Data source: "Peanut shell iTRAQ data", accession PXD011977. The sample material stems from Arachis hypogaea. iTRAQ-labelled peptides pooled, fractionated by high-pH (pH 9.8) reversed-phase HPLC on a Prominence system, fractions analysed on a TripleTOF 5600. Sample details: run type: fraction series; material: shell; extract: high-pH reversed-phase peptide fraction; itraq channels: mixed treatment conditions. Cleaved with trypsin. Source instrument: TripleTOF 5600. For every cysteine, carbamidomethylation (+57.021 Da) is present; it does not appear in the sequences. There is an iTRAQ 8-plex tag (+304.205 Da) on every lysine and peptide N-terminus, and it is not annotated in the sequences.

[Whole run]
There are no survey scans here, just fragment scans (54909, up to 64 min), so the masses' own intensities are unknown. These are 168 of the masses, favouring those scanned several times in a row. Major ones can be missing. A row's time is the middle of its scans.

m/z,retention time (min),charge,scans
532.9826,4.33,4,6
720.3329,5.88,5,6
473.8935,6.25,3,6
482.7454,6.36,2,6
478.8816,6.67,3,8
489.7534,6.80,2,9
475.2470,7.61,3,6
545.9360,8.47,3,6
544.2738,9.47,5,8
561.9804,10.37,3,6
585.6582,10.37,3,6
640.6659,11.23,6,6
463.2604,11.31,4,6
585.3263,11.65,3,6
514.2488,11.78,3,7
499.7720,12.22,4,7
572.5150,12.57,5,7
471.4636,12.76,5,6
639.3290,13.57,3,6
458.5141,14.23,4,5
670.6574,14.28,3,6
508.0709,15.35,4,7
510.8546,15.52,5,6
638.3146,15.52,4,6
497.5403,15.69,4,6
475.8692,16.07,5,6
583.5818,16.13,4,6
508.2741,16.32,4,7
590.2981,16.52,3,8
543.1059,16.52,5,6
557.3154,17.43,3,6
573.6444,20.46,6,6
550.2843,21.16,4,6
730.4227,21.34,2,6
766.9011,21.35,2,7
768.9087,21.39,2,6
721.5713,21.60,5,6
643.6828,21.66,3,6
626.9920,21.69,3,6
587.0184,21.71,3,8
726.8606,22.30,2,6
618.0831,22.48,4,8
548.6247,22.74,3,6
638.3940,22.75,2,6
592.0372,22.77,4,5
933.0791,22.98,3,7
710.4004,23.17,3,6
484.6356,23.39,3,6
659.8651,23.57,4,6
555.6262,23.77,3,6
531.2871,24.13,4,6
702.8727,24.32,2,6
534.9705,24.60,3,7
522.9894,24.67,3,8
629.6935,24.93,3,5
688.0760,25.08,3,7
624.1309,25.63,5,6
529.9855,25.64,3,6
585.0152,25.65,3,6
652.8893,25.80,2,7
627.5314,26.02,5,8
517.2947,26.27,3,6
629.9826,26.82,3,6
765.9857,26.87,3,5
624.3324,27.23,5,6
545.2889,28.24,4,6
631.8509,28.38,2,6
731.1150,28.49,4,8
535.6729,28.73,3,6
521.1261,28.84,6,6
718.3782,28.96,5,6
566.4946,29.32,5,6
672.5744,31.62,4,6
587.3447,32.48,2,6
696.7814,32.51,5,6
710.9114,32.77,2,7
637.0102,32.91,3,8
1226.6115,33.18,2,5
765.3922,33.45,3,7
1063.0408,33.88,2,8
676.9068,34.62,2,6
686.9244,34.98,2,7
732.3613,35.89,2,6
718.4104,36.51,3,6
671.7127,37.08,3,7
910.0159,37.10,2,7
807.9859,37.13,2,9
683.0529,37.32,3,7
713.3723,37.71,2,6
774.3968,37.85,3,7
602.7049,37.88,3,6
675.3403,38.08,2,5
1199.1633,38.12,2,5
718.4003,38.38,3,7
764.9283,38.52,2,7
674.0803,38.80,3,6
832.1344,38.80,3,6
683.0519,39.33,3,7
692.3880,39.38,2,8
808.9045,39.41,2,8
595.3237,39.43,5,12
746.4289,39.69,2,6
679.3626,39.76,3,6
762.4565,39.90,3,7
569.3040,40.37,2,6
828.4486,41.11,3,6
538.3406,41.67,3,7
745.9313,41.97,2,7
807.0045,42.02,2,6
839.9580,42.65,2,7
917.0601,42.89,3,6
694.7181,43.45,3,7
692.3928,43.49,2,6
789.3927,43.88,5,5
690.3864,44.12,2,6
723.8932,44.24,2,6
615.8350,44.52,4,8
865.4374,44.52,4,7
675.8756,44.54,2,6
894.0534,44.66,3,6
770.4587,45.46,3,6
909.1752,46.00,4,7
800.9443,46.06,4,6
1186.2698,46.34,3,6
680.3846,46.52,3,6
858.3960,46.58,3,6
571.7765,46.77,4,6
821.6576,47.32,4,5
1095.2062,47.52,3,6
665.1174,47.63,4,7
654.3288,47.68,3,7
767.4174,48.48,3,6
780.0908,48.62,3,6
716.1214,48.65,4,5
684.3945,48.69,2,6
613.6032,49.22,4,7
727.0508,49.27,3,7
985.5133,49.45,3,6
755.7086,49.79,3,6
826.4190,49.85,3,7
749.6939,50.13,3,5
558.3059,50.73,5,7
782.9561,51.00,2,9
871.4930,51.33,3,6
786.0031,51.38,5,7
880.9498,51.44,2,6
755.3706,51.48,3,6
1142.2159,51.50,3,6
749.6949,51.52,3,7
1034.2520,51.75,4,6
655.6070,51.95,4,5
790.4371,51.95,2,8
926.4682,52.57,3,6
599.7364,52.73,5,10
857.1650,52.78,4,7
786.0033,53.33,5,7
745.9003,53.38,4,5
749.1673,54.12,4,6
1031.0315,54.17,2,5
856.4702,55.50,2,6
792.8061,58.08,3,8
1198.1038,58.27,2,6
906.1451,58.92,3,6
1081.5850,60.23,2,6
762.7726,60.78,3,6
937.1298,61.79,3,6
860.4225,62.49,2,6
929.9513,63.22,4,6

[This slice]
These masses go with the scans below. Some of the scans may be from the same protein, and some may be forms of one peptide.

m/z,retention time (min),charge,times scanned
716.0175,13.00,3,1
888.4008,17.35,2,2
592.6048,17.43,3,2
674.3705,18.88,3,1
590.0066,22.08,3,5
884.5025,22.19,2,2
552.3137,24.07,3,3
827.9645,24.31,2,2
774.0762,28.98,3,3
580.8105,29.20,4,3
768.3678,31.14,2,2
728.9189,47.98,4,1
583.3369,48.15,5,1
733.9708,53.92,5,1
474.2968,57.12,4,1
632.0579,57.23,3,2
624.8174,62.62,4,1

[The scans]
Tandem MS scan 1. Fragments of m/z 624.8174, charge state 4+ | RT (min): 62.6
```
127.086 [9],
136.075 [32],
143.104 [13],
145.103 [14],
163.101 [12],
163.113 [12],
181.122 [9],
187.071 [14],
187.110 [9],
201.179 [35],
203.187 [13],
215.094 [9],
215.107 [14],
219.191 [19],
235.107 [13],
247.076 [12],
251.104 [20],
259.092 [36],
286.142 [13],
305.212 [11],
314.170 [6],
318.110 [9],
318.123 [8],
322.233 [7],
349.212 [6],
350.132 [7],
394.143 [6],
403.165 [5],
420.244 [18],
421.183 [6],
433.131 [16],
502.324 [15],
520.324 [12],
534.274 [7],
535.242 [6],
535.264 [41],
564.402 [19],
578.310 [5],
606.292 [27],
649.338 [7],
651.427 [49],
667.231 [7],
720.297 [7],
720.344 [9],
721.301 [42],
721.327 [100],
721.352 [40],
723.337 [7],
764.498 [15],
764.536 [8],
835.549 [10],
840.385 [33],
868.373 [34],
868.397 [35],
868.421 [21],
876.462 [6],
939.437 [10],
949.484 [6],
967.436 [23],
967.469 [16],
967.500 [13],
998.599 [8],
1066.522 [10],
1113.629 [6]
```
Call: DDADFVVDAMDYAISKL, confident
From: alanine--glyoxylate transaminase (Ahy_B03g063470, A0A444ZX92)
Fragment matches:
136.075  imm. Y
305.212  intact tag
314.170  VVD internal
318.110  DAM internal
350.132  DYA internal
420.244  b1+
535.264  b2+
564.402  y2+
578.310  a3+
606.292  b3+
651.427  y3+
721.327  b4+
835.549  y5+
868.397  b5+
967.469  b6+
998.599  y6+
1066.522  b7+
1113.629  y7+

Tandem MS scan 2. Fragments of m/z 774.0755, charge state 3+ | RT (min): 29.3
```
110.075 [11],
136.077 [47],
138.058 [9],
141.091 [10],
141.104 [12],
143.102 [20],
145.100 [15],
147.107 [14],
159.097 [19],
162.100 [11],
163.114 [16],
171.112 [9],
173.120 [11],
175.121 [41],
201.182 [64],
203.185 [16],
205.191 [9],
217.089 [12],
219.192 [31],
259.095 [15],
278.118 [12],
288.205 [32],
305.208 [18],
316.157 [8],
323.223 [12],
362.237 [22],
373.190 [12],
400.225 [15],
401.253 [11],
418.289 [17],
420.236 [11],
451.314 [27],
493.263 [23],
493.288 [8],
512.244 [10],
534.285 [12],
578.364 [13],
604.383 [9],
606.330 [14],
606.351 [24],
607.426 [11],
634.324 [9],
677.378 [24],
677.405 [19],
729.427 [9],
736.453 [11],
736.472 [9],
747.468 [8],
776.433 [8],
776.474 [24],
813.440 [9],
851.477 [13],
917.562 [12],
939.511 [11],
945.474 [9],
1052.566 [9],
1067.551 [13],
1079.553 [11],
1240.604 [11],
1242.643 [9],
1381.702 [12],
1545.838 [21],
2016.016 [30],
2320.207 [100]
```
Call: GMLAVYNSLSEDEKR, confident
From: Ketol-acid reductoisomerase, chloroplastic (Ahy_B03g066672, A0A445A4W1)
Fragment matches:
136.077  imm. Y
175.121  y1+
362.237  b1+
493.263  b2+
534.285  y6++
578.364  a3+
606.351  b3+
607.426  y2+
677.405  b4+
736.453  y3+
776.474  b5+
813.440  y11-H2O++
851.477  y4+
939.511  b6+
1067.551  y6+
1381.702  y9+

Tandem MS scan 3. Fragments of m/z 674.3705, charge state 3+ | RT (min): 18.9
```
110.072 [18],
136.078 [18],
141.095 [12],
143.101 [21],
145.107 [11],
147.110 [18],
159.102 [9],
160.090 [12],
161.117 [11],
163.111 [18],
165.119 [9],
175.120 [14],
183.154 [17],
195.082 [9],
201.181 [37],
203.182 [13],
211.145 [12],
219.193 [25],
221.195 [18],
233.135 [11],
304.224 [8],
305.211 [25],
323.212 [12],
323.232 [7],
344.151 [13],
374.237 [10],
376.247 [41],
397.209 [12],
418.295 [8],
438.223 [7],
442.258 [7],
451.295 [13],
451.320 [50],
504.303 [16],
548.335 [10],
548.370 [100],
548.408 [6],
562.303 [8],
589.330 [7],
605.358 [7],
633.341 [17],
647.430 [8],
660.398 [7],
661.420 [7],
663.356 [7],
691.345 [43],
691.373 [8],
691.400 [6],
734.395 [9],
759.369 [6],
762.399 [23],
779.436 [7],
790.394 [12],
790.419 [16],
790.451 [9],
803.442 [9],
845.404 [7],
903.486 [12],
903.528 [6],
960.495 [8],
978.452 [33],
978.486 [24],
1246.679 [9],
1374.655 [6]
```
Call: AQEETDPLADVPK, fairly confident
From: Tetratricopeptide SHNi-TPR domain-containing protein (Ahy_B05g079494, A0A444Z9Z3)
Fragment matches:
305.211  intact tag
376.247  b1+
451.320  y1+
504.303  b2+
548.370  y2+
605.358  a3+
633.341  b3+
647.430  y3+
734.395  a4+
762.399  b4+
978.452  b6+
1374.655  b10+

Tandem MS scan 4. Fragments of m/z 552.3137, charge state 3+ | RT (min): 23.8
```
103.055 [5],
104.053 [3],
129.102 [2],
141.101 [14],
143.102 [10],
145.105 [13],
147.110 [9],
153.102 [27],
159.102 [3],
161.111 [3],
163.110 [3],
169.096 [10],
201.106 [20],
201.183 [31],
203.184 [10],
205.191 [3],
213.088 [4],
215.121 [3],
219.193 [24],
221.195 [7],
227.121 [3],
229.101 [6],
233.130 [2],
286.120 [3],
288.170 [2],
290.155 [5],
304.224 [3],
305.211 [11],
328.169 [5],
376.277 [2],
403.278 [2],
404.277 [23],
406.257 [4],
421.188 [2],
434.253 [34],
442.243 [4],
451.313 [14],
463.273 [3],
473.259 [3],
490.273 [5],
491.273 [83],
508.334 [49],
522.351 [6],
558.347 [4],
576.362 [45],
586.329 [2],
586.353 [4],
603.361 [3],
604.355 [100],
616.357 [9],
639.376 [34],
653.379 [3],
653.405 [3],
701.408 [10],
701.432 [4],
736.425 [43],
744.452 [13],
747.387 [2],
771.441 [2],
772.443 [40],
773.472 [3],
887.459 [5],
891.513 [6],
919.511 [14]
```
Call: EGLPAFPMGK, confident
From: Ketol-acid reductoisomerase, chloroplastic (Ahy_B03g066672, A0A445A4W1)
Fragment matches:
104.053  imm. M
141.101  PA-CO internal
169.096  PA internal
286.120  PMG internal
305.211  intact tag
406.257  a1+
434.253  b1+
451.313  y1+
463.273  a2+
473.259  b2-H2O+
491.273  b2+
508.334  y2+
576.362  a3+
604.355  b3+
639.376  y3+
701.408  b4+
736.425  y4+
744.452  a5+
772.443  b5+
891.513  a6+
919.511  b6+

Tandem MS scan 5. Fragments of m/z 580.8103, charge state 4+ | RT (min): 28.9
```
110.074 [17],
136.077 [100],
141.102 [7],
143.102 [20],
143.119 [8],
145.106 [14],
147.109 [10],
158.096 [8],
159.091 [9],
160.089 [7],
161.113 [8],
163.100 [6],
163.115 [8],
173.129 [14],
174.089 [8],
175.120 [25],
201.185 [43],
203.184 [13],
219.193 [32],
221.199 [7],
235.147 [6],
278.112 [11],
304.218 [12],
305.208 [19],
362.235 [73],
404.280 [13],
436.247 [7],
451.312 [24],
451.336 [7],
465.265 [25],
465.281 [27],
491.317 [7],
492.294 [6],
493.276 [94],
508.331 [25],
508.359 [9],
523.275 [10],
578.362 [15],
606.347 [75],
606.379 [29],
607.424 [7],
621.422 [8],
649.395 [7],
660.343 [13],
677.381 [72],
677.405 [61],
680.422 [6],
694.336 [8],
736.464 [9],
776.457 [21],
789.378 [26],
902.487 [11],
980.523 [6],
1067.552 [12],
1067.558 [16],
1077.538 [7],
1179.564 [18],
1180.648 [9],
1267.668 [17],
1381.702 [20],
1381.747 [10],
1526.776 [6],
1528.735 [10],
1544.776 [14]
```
Same neutral mass as scan 2, in a different charge state and at about the same time. Shared peaks include scan 2's b3+, b4+, b5+, y1+, y2+, y3+, y6+ and y9+.
Call: GMLAVYNSLSEDEKR, confident
From: Ketol-acid reductoisomerase, chloroplastic (Ahy_B03g066672, A0A445A4W1)
Fragment matches:
136.077  imm. Y
158.096  y1-NH3+
175.120  y1+
278.112  YN internal
304.218  y2++
362.235  b1+
465.281  a2+
493.276  b2+
578.362  a3+
606.347  b3+
607.424  y2+
677.381  DEK internal
677.405  b4+
736.464  y3+
776.457  b5+
980.523  y5+
1067.558  y6+
1180.648  y7+
1267.668  y8+
1381.702  y9+
1526.776  y10-H2O+
1544.776  y10+

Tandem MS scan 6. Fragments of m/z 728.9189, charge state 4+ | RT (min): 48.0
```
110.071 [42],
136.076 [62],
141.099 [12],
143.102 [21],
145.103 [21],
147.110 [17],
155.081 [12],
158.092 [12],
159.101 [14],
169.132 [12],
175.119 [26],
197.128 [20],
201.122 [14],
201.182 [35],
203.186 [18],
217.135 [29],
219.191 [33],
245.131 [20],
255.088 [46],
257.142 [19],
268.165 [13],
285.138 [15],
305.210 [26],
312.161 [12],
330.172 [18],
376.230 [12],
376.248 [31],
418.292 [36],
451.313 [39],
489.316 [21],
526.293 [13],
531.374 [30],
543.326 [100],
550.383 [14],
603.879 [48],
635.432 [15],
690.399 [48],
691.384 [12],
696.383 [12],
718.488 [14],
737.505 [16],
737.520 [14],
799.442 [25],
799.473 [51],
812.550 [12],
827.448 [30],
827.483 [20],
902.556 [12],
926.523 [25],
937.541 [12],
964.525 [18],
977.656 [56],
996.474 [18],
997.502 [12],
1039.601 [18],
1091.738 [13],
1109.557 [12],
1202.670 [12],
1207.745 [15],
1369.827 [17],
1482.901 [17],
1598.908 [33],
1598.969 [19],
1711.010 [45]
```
Call: KLQLDYLDLYLVHFPVATR, confident
From: NADP-dependent oxidoreductase domain-containing protein (Ahy_B03g068028, A0A445A8S3)
Fragment matches:
110.071  imm. H
136.076  imm. Y
158.092  y1-NH3+
169.132  PV-CO internal
175.119  y1+
197.128  PV internal
268.165  PVA internal
305.210  intact tag
330.172  y3-NH3+
526.293  y5-NH3+
543.326  y5+
603.879  b5++
690.399  y6+
737.520  b1+
799.473  b8++
827.448  y7+
926.523  y8+
937.541  b10++
1039.601  y9+
1091.738  b4+
1202.670  y10+
1369.827  b6+
1482.901  b7+
1711.010  b9+

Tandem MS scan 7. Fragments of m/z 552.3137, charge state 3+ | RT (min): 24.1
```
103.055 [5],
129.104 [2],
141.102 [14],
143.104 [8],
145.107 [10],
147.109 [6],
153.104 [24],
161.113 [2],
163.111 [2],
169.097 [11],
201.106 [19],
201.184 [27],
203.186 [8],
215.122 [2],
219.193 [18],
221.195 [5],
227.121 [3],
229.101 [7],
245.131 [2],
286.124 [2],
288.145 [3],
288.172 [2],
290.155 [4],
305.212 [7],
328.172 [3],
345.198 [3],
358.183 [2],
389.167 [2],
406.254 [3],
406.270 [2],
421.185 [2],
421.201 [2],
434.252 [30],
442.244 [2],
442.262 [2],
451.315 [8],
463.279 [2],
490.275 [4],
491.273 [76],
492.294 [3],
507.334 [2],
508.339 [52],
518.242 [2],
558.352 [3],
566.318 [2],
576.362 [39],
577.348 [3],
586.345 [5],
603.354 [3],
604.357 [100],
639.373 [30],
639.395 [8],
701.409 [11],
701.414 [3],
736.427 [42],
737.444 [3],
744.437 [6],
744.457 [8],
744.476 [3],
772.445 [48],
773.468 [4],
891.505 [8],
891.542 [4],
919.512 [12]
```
Same precursor as scan 4 and at about the same time. Shared peaks include that scan's b3+, b4+, b5+, b6+, y1+, y2+, y3+ and y4+.
Call: EGLPAFPMGK, confident
From: Ketol-acid reductoisomerase, chloroplastic (Ahy_B03g066672, A0A445A4W1)
Fragment matches:
141.102  PA-CO internal
169.097  PA internal
305.212  intact tag
406.254  a1+
434.252  b1+
451.315  y1+
463.279  a2+
491.273  b2+
508.339  y2+
576.362  a3+
586.345  b3-H2O+
604.357  b3+
639.373  y3+
701.414  b4+
736.427  y4+
772.445  b5+
919.512  b6+

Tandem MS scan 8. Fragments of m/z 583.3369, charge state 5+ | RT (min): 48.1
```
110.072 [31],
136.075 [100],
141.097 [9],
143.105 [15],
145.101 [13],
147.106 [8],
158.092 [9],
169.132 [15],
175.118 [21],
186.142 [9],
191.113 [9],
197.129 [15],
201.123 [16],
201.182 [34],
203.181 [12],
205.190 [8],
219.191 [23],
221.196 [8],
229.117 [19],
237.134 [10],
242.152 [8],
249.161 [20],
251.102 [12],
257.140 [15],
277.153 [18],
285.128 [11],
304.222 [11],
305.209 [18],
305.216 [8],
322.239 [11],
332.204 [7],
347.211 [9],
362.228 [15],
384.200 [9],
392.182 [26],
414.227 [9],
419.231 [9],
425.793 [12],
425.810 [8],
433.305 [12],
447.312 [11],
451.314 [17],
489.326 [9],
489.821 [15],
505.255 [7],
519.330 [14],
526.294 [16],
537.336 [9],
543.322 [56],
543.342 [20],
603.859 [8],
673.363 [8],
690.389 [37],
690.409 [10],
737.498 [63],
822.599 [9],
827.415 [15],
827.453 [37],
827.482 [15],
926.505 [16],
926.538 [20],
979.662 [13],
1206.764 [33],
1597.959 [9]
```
Same neutral mass as scan 6, in a different charge state and at about the same time. Shared peaks include scan 6's y1+, y5+, y6+, y7+ and y8+.
Call: KLQLDYLDLYLVHFPVATR, confident
From: NADP-dependent oxidoreductase domain-containing protein (Ahy_B03g068028, A0A445A8S3)
Fragment matches:
110.072  imm. H
136.075  imm. Y
158.092  y1-NH3+
169.132  PV-CO internal
175.118  y1+
197.129  PV internal
201.123  LD-CO internal
229.117  LD internal
237.134  VH internal
249.161  YL-CO internal
277.153  YL internal
305.209  intact tag
347.211  y9+++
384.200  VHF internal
392.182  LDY internal
414.227  y7++
425.810  b2++
526.294  y5-NH3+
543.322  y5+
673.363  y6-NH3+
690.389  y6+
737.498  b1+
822.599  a2+
827.453  y7+
926.505  y8+
1206.764  b5+
1597.959  b8+

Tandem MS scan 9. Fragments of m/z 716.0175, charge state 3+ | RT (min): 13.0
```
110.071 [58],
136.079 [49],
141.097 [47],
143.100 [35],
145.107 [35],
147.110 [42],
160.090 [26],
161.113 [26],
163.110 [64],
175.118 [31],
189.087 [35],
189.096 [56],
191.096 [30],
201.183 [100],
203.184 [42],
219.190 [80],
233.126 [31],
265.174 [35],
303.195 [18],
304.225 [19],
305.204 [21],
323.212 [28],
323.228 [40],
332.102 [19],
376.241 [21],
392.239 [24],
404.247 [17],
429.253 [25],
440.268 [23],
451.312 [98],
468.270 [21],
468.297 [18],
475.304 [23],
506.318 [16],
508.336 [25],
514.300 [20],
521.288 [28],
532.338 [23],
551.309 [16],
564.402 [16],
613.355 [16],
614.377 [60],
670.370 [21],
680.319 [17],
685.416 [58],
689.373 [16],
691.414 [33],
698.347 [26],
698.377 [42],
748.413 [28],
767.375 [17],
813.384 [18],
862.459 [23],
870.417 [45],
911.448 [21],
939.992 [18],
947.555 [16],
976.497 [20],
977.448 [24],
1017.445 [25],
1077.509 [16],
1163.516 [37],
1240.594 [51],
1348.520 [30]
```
Call: YTEN(deam)GM(ox)SEDLAYK, confident
From: Ketol-acid reductoisomerase, chloroplastic (Ahy_B03g066672, A0A445A4W1)
Fragment matches:
451.312  y1+
468.270  b1+
551.309  b2-H2O+
614.377  y2+
670.370  a3+
685.416  y3+
698.377  b3+
813.384  b4+
870.417  b5+
1017.445  b6+
1348.520  b9+

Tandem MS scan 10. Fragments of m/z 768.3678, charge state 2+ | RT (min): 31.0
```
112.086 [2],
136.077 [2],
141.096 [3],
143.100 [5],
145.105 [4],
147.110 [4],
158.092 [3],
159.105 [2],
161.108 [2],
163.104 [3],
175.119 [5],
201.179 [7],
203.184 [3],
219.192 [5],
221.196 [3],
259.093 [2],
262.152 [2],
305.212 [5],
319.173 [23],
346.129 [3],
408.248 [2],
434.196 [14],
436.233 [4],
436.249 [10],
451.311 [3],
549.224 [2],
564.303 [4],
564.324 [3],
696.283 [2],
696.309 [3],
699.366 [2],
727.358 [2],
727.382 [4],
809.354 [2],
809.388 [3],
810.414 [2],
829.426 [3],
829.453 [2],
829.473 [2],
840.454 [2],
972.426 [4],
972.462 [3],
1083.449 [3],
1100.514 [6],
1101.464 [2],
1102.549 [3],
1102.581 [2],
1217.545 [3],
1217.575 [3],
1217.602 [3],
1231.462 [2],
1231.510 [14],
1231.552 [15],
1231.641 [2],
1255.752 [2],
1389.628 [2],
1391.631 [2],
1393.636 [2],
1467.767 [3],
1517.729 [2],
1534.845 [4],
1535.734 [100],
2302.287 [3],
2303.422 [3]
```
Call: MQYLFDDSGR, confident
From: alanine--glyoxylate transaminase (Ahy_B03g063470, A0A444ZX92)
Fragment matches:
112.086  imm. R-NH3
136.077  imm. Y
158.092  y1-NH3+
175.119  y1+
305.212  intact tag
319.173  y3+
434.196  y4+
436.249  b1+
549.224  y5+
564.303  b2+
696.283  y6+
699.366  a3+
727.382  b3+
809.388  y7+
840.454  b4+
972.426  y8+
1083.449  y9-NH3+
1100.514  y9+
1102.549  b6+
1217.575  b7+
1535.734  precursor+

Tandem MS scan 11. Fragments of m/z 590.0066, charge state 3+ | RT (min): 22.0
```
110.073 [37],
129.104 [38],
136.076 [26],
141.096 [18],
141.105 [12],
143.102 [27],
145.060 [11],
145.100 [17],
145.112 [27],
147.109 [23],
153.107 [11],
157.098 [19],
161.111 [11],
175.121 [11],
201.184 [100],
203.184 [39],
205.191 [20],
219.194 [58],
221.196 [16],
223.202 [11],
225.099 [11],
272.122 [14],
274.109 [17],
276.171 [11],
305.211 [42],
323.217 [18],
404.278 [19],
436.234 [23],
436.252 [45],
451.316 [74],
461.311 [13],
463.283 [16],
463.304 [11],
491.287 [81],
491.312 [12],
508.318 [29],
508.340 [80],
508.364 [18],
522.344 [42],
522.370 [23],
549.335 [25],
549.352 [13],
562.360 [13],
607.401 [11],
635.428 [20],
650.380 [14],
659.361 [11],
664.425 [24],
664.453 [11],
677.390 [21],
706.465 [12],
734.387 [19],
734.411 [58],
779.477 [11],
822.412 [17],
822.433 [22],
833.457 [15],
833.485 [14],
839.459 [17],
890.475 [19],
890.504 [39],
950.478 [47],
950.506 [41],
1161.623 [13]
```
Call: WVSGVGVDGVGK, confident
From: Ribulose bisphosphate carboxylase/oxygenase activase, chloroplastic (Ahy_B07g087748, A0A444YCV9)
Fragment matches:
272.122  GVD internal
305.211  intact tag
451.316  y1+
463.304  a1+
491.287  b1+
491.312  y2-NH3+
508.340  y2+
562.360  a2+
607.401  y3+
664.425  y4+
677.390  b3+
734.411  b4+
833.485  b5+
890.504  b6+
1161.623  b9+

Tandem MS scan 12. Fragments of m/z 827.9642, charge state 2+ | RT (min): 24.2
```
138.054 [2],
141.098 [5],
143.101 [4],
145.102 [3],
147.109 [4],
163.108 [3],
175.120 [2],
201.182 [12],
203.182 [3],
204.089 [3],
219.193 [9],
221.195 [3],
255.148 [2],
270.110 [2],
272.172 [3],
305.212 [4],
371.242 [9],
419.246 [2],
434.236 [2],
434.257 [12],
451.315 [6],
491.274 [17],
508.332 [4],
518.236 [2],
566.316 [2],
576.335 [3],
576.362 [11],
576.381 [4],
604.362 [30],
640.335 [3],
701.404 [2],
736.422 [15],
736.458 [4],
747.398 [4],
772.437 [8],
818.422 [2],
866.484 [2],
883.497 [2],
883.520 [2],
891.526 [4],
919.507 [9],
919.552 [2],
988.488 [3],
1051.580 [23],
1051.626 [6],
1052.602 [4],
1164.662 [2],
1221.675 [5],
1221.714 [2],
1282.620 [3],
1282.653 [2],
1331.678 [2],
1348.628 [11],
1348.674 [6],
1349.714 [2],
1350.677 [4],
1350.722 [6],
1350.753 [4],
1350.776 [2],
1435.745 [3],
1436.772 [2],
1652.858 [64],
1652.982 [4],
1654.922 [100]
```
Same neutral mass as scan 4, at another charge and at about the same time. The peaks in common include scan 4's b2+, b3+, b4+, b5+, b6+, y1+, y2+ and y4+.
Call: EGLPAFPMGK, confident
From: Ketol-acid reductoisomerase, chloroplastic (Ahy_B03g066672, A0A445A4W1)
Fragment matches:
305.212  intact tag
434.257  b1+
451.315  y1+
491.274  b2+
508.332  y2+
576.362  a3+
604.362  b3+
701.404  b4+
736.422  y4+
772.437  b5+
866.484  y5-NH3+
883.497  y5+
919.507  b6+
1051.580  y7+
1164.662  y8+
1221.714  y9+
1654.922  precursor+

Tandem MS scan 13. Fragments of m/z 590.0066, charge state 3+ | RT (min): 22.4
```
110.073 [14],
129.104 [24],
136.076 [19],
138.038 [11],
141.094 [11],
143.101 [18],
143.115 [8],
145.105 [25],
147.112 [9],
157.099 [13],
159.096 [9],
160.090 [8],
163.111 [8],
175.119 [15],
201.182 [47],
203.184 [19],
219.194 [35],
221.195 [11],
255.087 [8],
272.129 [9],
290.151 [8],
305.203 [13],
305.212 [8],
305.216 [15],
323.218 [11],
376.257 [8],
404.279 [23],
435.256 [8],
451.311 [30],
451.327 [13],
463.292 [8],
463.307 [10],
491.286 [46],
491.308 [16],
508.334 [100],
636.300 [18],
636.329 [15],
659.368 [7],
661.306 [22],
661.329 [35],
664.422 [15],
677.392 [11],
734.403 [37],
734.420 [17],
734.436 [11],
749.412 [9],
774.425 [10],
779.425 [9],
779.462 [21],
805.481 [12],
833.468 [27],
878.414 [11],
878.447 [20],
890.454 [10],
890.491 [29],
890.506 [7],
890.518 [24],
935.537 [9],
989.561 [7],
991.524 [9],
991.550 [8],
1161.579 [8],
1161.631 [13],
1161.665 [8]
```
Same precursor as scan 11 and at about the same time. Recurring here: scan 11's b3+, b4+, b5+, b6+, b9+, y1+, y2+ and y4+.
Call: WVSGVGVDGVGK, confident
From: Ribulose bisphosphate carboxylase/oxygenase activase, chloroplastic (Ahy_B07g087748, A0A444YCV9)
Fragment matches:
305.212  intact tag
451.311  y1+
463.292  a1+
491.286  b1+
491.308  y2-NH3+
508.334  y2+
659.368  b3-H2O+
664.422  y4+
677.392  b3+
734.420  b4+
779.462  y5+
805.481  a5+
833.468  b5+
890.506  b6+
935.537  y7+
989.561  b7+
1161.631  b9+

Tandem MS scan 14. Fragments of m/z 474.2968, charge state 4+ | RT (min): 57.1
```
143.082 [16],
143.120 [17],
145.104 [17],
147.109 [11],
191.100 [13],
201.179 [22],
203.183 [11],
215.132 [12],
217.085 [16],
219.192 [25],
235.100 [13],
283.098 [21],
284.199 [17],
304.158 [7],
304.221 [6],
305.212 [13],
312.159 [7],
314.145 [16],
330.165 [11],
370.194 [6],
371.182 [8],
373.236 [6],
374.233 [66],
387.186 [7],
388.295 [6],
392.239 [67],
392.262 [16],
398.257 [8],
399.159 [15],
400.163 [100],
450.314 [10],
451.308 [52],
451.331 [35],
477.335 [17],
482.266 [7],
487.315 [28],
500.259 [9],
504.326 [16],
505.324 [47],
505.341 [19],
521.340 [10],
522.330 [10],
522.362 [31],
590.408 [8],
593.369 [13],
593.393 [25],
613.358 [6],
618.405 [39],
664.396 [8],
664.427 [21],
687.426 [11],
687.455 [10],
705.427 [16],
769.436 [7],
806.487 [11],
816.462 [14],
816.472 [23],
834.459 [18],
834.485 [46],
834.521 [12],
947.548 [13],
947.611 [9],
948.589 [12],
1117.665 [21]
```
Call: SILSEILGIAAAK, confident
From: Tetratricopeptide SHNi-TPR domain-containing protein (Ahy_B05g079494, A0A444Z9Z3)
Fragment matches:
305.212  intact tag
330.165  LSE internal
392.239  b1+
451.308  y1+
477.335  a2+
487.315  b2-H2O+
505.324  b2+
522.330  y8-NH3++
522.362  y2+
590.408  a3+
593.393  y3+
618.405  b3+
664.427  y4+
687.426  b4-H2O+
705.427  b4+
806.487  a5+
816.472  b5-H2O+
834.485  b5+
834.521  y6+
947.548  b6+
947.611  y7+
1117.665  b8+

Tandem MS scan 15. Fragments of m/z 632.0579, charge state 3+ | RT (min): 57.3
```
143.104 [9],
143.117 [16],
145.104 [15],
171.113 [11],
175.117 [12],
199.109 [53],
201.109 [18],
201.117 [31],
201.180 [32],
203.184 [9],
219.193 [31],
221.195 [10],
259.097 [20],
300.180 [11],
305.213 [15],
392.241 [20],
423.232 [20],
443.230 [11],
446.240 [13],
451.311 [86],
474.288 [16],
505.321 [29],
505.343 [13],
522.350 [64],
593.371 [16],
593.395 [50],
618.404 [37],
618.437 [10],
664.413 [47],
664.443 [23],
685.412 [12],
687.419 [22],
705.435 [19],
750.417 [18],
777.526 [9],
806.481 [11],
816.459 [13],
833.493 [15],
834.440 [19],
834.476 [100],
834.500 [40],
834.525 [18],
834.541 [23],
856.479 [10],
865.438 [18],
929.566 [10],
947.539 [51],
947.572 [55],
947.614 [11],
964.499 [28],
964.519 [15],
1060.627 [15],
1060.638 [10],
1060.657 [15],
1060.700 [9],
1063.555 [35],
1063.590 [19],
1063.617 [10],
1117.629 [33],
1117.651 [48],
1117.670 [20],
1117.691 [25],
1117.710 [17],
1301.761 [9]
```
The same neutral mass as scan 14, in a different charge state and at about the same time. Recurring here: scan 14's b5+, b8+, y1+, y2+, y3+, y4+, y6+ and y7+.
Call: SILSEILGIAAAK, confident
From: Tetratricopeptide SHNi-TPR domain-containing protein (Ahy_B05g079494, A0A444Z9Z3)
Fragment matches:
305.213  intact tag
392.241  b1+
451.311  y1+
505.321  b2+
522.350  y2+
593.395  y3+
618.404  b3+
664.413  y4+
687.419  b4-H2O+
705.435  b4+
777.526  y5+
816.459  b5-H2O+
834.476  b5+
834.541  y6+
929.566  b6-H2O+
947.572  b6+
947.614  y7+
1060.657  b7+
1060.700  y8+
1117.670  b8+

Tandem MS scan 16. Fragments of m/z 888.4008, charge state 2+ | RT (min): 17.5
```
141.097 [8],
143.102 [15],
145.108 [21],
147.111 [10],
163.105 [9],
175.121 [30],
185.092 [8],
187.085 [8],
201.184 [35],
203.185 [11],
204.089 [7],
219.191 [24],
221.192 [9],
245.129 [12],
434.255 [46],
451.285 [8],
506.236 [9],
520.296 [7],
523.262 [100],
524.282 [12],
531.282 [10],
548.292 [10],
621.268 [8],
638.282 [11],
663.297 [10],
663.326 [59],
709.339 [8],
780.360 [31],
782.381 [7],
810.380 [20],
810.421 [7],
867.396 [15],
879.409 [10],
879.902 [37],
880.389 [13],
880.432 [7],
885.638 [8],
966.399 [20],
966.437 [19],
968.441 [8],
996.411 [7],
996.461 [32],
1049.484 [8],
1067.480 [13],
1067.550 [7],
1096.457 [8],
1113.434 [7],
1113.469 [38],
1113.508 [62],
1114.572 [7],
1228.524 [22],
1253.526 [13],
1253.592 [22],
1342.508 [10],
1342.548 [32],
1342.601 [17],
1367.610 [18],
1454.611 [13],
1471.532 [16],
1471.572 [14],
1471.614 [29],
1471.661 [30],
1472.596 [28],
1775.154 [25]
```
Call: ENDFGEAADNFSR, confident
From: Tetratricopeptide SHNi-TPR domain-containing protein (Ahy_B05g079494, A0A444Z9Z3)
Fragment matches:
175.121  y1+
245.129  y2-NH3+
434.255  b1+
506.236  y4-NH3+
520.296  a2+
523.262  y4+
531.282  b2-NH3+
548.292  b2+
621.268  y5-NH3+
638.282  y5+
663.326  b3+
709.339  y6+
780.360  y7+
810.380  b4+
879.409  precursor-H2O++
879.902  precursor-NH3++
966.437  y9+
996.461  b6+
1049.484  b7-H2O+
1067.480  b7+
1096.457  y10-NH3+
1113.508  y10+
1228.524  y11+
1342.548  y12+
1367.610  b10+

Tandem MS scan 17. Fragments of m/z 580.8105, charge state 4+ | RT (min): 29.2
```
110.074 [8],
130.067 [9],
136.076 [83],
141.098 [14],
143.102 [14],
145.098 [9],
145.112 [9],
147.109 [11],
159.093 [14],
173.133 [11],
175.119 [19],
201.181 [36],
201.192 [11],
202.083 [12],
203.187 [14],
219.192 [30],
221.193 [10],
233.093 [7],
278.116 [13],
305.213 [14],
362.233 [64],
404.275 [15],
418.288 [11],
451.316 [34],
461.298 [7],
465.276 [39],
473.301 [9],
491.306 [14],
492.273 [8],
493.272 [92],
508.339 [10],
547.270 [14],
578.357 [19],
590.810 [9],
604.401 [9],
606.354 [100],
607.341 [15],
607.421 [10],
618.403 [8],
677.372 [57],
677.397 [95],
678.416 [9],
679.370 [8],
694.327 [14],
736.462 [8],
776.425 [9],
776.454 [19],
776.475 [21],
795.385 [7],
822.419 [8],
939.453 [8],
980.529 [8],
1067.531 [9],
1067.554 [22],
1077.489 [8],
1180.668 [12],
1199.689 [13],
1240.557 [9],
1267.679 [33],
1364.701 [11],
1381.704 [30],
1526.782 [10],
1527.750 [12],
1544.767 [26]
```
The same precursor as scan 5 and at about the same time. Recurring here: that scan's y2+, y3+, y5+, y6+, y7+, y8+, y9+ and y10+.
Call: GMLAVYNSLSEDEKR, confident
From: Ketol-acid reductoisomerase, chloroplastic (Ahy_B03g066672, A0A445A4W1)
Fragment matches:
136.076  imm. Y
175.119  y1+
202.083  NS internal
305.213  intact tag
362.233  b1+
465.276  a2+
493.272  b2+
578.357  a3+
606.354  b3+
607.421  y2+
677.372  DEK internal
677.397  b4+
736.462  y3+
776.454  b5+
822.419  y11++
980.529  y5+
1067.554  y6+
1180.668  y7+
1267.679  y8+
1364.701  y9-NH3+
1381.704  y9+
1526.782  y10-H2O+
1527.750  y10-NH3+
1544.767  y10+

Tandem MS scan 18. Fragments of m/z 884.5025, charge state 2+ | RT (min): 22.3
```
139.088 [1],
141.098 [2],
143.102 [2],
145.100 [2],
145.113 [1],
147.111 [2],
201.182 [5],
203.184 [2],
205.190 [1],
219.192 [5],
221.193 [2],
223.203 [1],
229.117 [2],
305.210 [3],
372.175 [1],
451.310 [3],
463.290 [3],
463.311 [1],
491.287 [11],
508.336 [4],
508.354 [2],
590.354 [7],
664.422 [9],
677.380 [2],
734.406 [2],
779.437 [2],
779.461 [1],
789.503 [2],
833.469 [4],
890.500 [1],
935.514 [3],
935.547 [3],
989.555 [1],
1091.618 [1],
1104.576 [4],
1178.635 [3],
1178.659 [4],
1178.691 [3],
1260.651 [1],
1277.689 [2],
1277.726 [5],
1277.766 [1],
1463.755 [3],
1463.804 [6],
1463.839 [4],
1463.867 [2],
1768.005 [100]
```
The same neutral mass as scan 11, at another charge and at about the same time. Shared peaks include scan 11's b1+, b3+, b4+, b5+, b6+, y1+, y2+ and y4+.
Call: WVSGVGVDGVGK, confident
From: Ribulose bisphosphate carboxylase/oxygenase activase, chloroplastic (Ahy_B07g087748, A0A444YCV9)
Fragment matches:
305.210  intact tag
451.310  y1+
463.290  a1+
491.287  b1+
508.336  y2+
590.354  b2+
664.422  y4+
677.380  b3+
734.406  b4+
779.461  y5+
833.469  b5+
890.500  b6+
935.547  y7+
989.555  b7+
1091.618  y9+
1104.576  b8+
1178.659  y10+
1260.651  b10+
1277.726  y11+
1768.005  precursor+

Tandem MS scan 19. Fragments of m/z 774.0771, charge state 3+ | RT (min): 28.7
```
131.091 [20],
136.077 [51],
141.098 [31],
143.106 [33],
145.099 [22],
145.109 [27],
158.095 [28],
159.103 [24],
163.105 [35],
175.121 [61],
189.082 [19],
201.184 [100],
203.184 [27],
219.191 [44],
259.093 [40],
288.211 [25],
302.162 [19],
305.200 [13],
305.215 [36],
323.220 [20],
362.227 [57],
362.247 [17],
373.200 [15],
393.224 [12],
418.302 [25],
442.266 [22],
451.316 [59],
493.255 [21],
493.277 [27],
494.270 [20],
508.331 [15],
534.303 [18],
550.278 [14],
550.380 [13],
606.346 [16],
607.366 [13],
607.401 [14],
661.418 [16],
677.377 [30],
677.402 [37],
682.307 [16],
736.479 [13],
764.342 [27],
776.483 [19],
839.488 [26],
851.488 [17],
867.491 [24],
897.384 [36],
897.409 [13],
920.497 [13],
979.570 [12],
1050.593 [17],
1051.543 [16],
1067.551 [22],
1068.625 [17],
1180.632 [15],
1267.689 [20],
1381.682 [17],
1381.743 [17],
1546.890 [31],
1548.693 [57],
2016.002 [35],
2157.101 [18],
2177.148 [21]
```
The same neutral mass as scan 5, at another charge and at about the same time. Recurring here: that scan's b1+, b2+, b4+, y1+, y3+, y6+, y7+ and y8+.
Call: GMLAVYNSLSEDEKR, confident
From: Ketol-acid reductoisomerase, chloroplastic (Ahy_B03g066672, A0A445A4W1)
Fragment matches:
136.077  imm. Y
158.095  y1-NH3+
175.121  y1+
305.215  intact tag
362.227  b1+
493.277  b2+
677.377  DEK internal
677.402  b4+
736.479  y3+
776.483  b5+
851.488  y4+
1067.551  y6+
1180.632  y7+
1267.689  y8+
1381.743  y9+

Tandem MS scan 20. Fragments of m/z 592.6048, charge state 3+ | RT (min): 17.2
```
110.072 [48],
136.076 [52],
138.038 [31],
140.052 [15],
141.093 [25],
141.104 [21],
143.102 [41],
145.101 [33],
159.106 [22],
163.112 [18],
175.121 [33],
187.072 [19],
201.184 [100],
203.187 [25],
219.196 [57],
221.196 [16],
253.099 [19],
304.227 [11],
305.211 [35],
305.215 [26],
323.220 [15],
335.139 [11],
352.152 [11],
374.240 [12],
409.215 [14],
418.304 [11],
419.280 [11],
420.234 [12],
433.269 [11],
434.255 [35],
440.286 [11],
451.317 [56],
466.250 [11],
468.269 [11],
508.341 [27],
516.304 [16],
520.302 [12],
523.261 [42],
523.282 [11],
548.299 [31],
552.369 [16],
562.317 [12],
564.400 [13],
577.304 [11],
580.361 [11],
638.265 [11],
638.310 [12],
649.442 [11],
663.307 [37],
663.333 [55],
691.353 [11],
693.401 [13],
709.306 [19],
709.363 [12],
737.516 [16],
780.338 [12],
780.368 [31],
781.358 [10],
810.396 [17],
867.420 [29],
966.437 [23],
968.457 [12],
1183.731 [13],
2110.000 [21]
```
The same neutral mass as scan 16, at another charge and at about the same time. The peaks in common include scan 16's b1+, b2+, b3+, b4+, y1+, y4+, y7+ and y9+.
Call: ENDFGEAADNFSR, confident
From: Tetratricopeptide SHNi-TPR domain-containing protein (Ahy_B05g079494, A0A444Z9Z3)
Fragment matches:
175.121  y1+
305.215  intact tag
409.215  y3+
434.255  b1+
520.302  a2+
523.261  y4+
548.299  b2+
663.333  b3+
780.368  y7+
810.396  b4+
867.420  b5+
966.437  y9+

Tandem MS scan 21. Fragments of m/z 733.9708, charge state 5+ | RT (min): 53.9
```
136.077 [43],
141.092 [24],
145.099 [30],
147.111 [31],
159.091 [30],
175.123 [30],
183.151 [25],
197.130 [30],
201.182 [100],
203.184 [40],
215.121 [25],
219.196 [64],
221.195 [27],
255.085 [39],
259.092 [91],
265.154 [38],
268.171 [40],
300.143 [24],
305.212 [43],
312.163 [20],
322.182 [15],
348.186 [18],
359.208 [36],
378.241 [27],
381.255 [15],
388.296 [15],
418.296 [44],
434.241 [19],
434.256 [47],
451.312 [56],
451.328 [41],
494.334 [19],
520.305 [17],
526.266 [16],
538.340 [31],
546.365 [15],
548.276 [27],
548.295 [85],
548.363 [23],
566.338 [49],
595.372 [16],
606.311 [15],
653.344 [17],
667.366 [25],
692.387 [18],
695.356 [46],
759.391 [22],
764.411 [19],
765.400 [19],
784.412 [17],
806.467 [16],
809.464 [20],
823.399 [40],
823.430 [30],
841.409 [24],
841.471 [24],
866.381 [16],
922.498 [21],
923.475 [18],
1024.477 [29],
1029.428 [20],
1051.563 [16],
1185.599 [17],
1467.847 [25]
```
Call: ENFQVFDFELSKEDMELIGSMDK with an M+2 precursor, fairly confident
From: NADP-dependent oxidoreductase domain-containing protein (Ahy_B03g068028, A0A445A8S3)
Fragment matches:
305.212  intact tag
434.256  b1+
451.312  y1+
520.305  a2+
548.295  b2+
566.338  y2+
667.366  a3+
695.356  b3+
784.412  y4+
823.430  b4+
922.498  b5+
1051.563  b6-H2O+

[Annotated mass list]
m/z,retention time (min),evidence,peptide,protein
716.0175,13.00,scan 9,YTEN(deam)GM(ox)SEDLAYK,"Ketol-acid reductoisomerase, chloroplastic (A0A445A4W1)"
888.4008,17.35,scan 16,ENDFGEAADNFSR,Tetratricopeptide SHNi-TPR domain-containing protein (A0A444Z9Z3)
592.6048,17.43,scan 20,ENDFGEAADNFSR,Tetratricopeptide SHNi-TPR domain-containing protein (A0A444Z9Z3)
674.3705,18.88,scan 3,AQEETDPLADVPK,Tetratricopeptide SHNi-TPR domain-containing protein (A0A444Z9Z3)
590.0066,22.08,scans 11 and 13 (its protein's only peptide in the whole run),WVSGVGVDGVGK,"Ribulose bisphosphate carboxylase/oxygenase activase, chloroplastic (A0A444YCV9) (rests on one peptide)"
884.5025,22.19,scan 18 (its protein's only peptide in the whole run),WVSGVGVDGVGK,"Ribulose bisphosphate carboxylase/oxygenase activase, chloroplastic (A0A444YCV9) (rests on one peptide)"
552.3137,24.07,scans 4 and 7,EGLPAFPMGK,"Ketol-acid reductoisomerase, chloroplastic (A0A445A4W1)"
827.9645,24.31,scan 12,EGLPAFPMGK,"Ketol-acid reductoisomerase, chloroplastic (A0A445A4W1)"
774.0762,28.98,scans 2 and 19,GMLAVYNSLSEDEKR,"Ketol-acid reductoisomerase, chloroplastic (A0A445A4W1)"
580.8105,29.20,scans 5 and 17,GMLAVYNSLSEDEKR,"Ketol-acid reductoisomerase, chloroplastic (A0A445A4W1)"
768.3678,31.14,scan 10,MQYLFDDSGR,alanine--glyoxylate transaminase (A0A444ZX92)
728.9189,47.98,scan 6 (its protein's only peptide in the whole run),KLQLDYLDLYLVHFPVATR,NADP-dependent oxidoreductase domain-containing protein (A0A445A8S3) (rests on one peptide)
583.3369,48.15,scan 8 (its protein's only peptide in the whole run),KLQLDYLDLYLVHFPVATR,NADP-dependent oxidoreductase domain-containing protein (A0A445A8S3) (rests on one peptide)
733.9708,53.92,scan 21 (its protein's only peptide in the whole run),ENFQVFDFELSKEDMELIGSMDK with an M+2 precursor,NADP-dependent oxidoreductase domain-containing protein (A0A445A8S3) (rests on one peptide)
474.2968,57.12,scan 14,SILSEILGIAAAK,Tetratricopeptide SHNi-TPR domain-containing protein (A0A444Z9Z3)
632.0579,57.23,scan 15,SILSEILGIAAAK,Tetratricopeptide SHNi-TPR domain-containing protein (A0A444Z9Z3)
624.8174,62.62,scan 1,DDADFVVDAMDYAISKL,alanine--glyoxylate transaminase (A0A444ZX92)

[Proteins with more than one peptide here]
- Scans 1 and 10: 2 peptides of alanine--glyoxylate transaminase (Ahy_B03g063470, A0A444ZX92). These scans cover residues 88-97 and 462-478 of its 478 residues.
- Scans 2, 4, 5, 7, 9, 12, 17 and 19: 3 peptides of Ketol-acid reductoisomerase, chloroplastic (Ahy_B03g066672, A0A445A4W1). These scans cover residues 322-334, 352-366 and 410-419 of its 581 residues.
- Scans 3, 14, 15, 16 and 20: 3 peptides of Tetratricopeptide SHNi-TPR domain-containing protein (Ahy_B05g079494, A0A444Z9Z3). These scans cover residues 92-104, 135-147 and 462-474 of its 556 residues.
- Scans 6, 8 and 21: 2 peptides of NADP-dependent oxidoreductase domain-containing protein (Ahy_B03g068028, A0A445A8S3). These scans cover residues 311-329 and 486-508 of its 525 residues.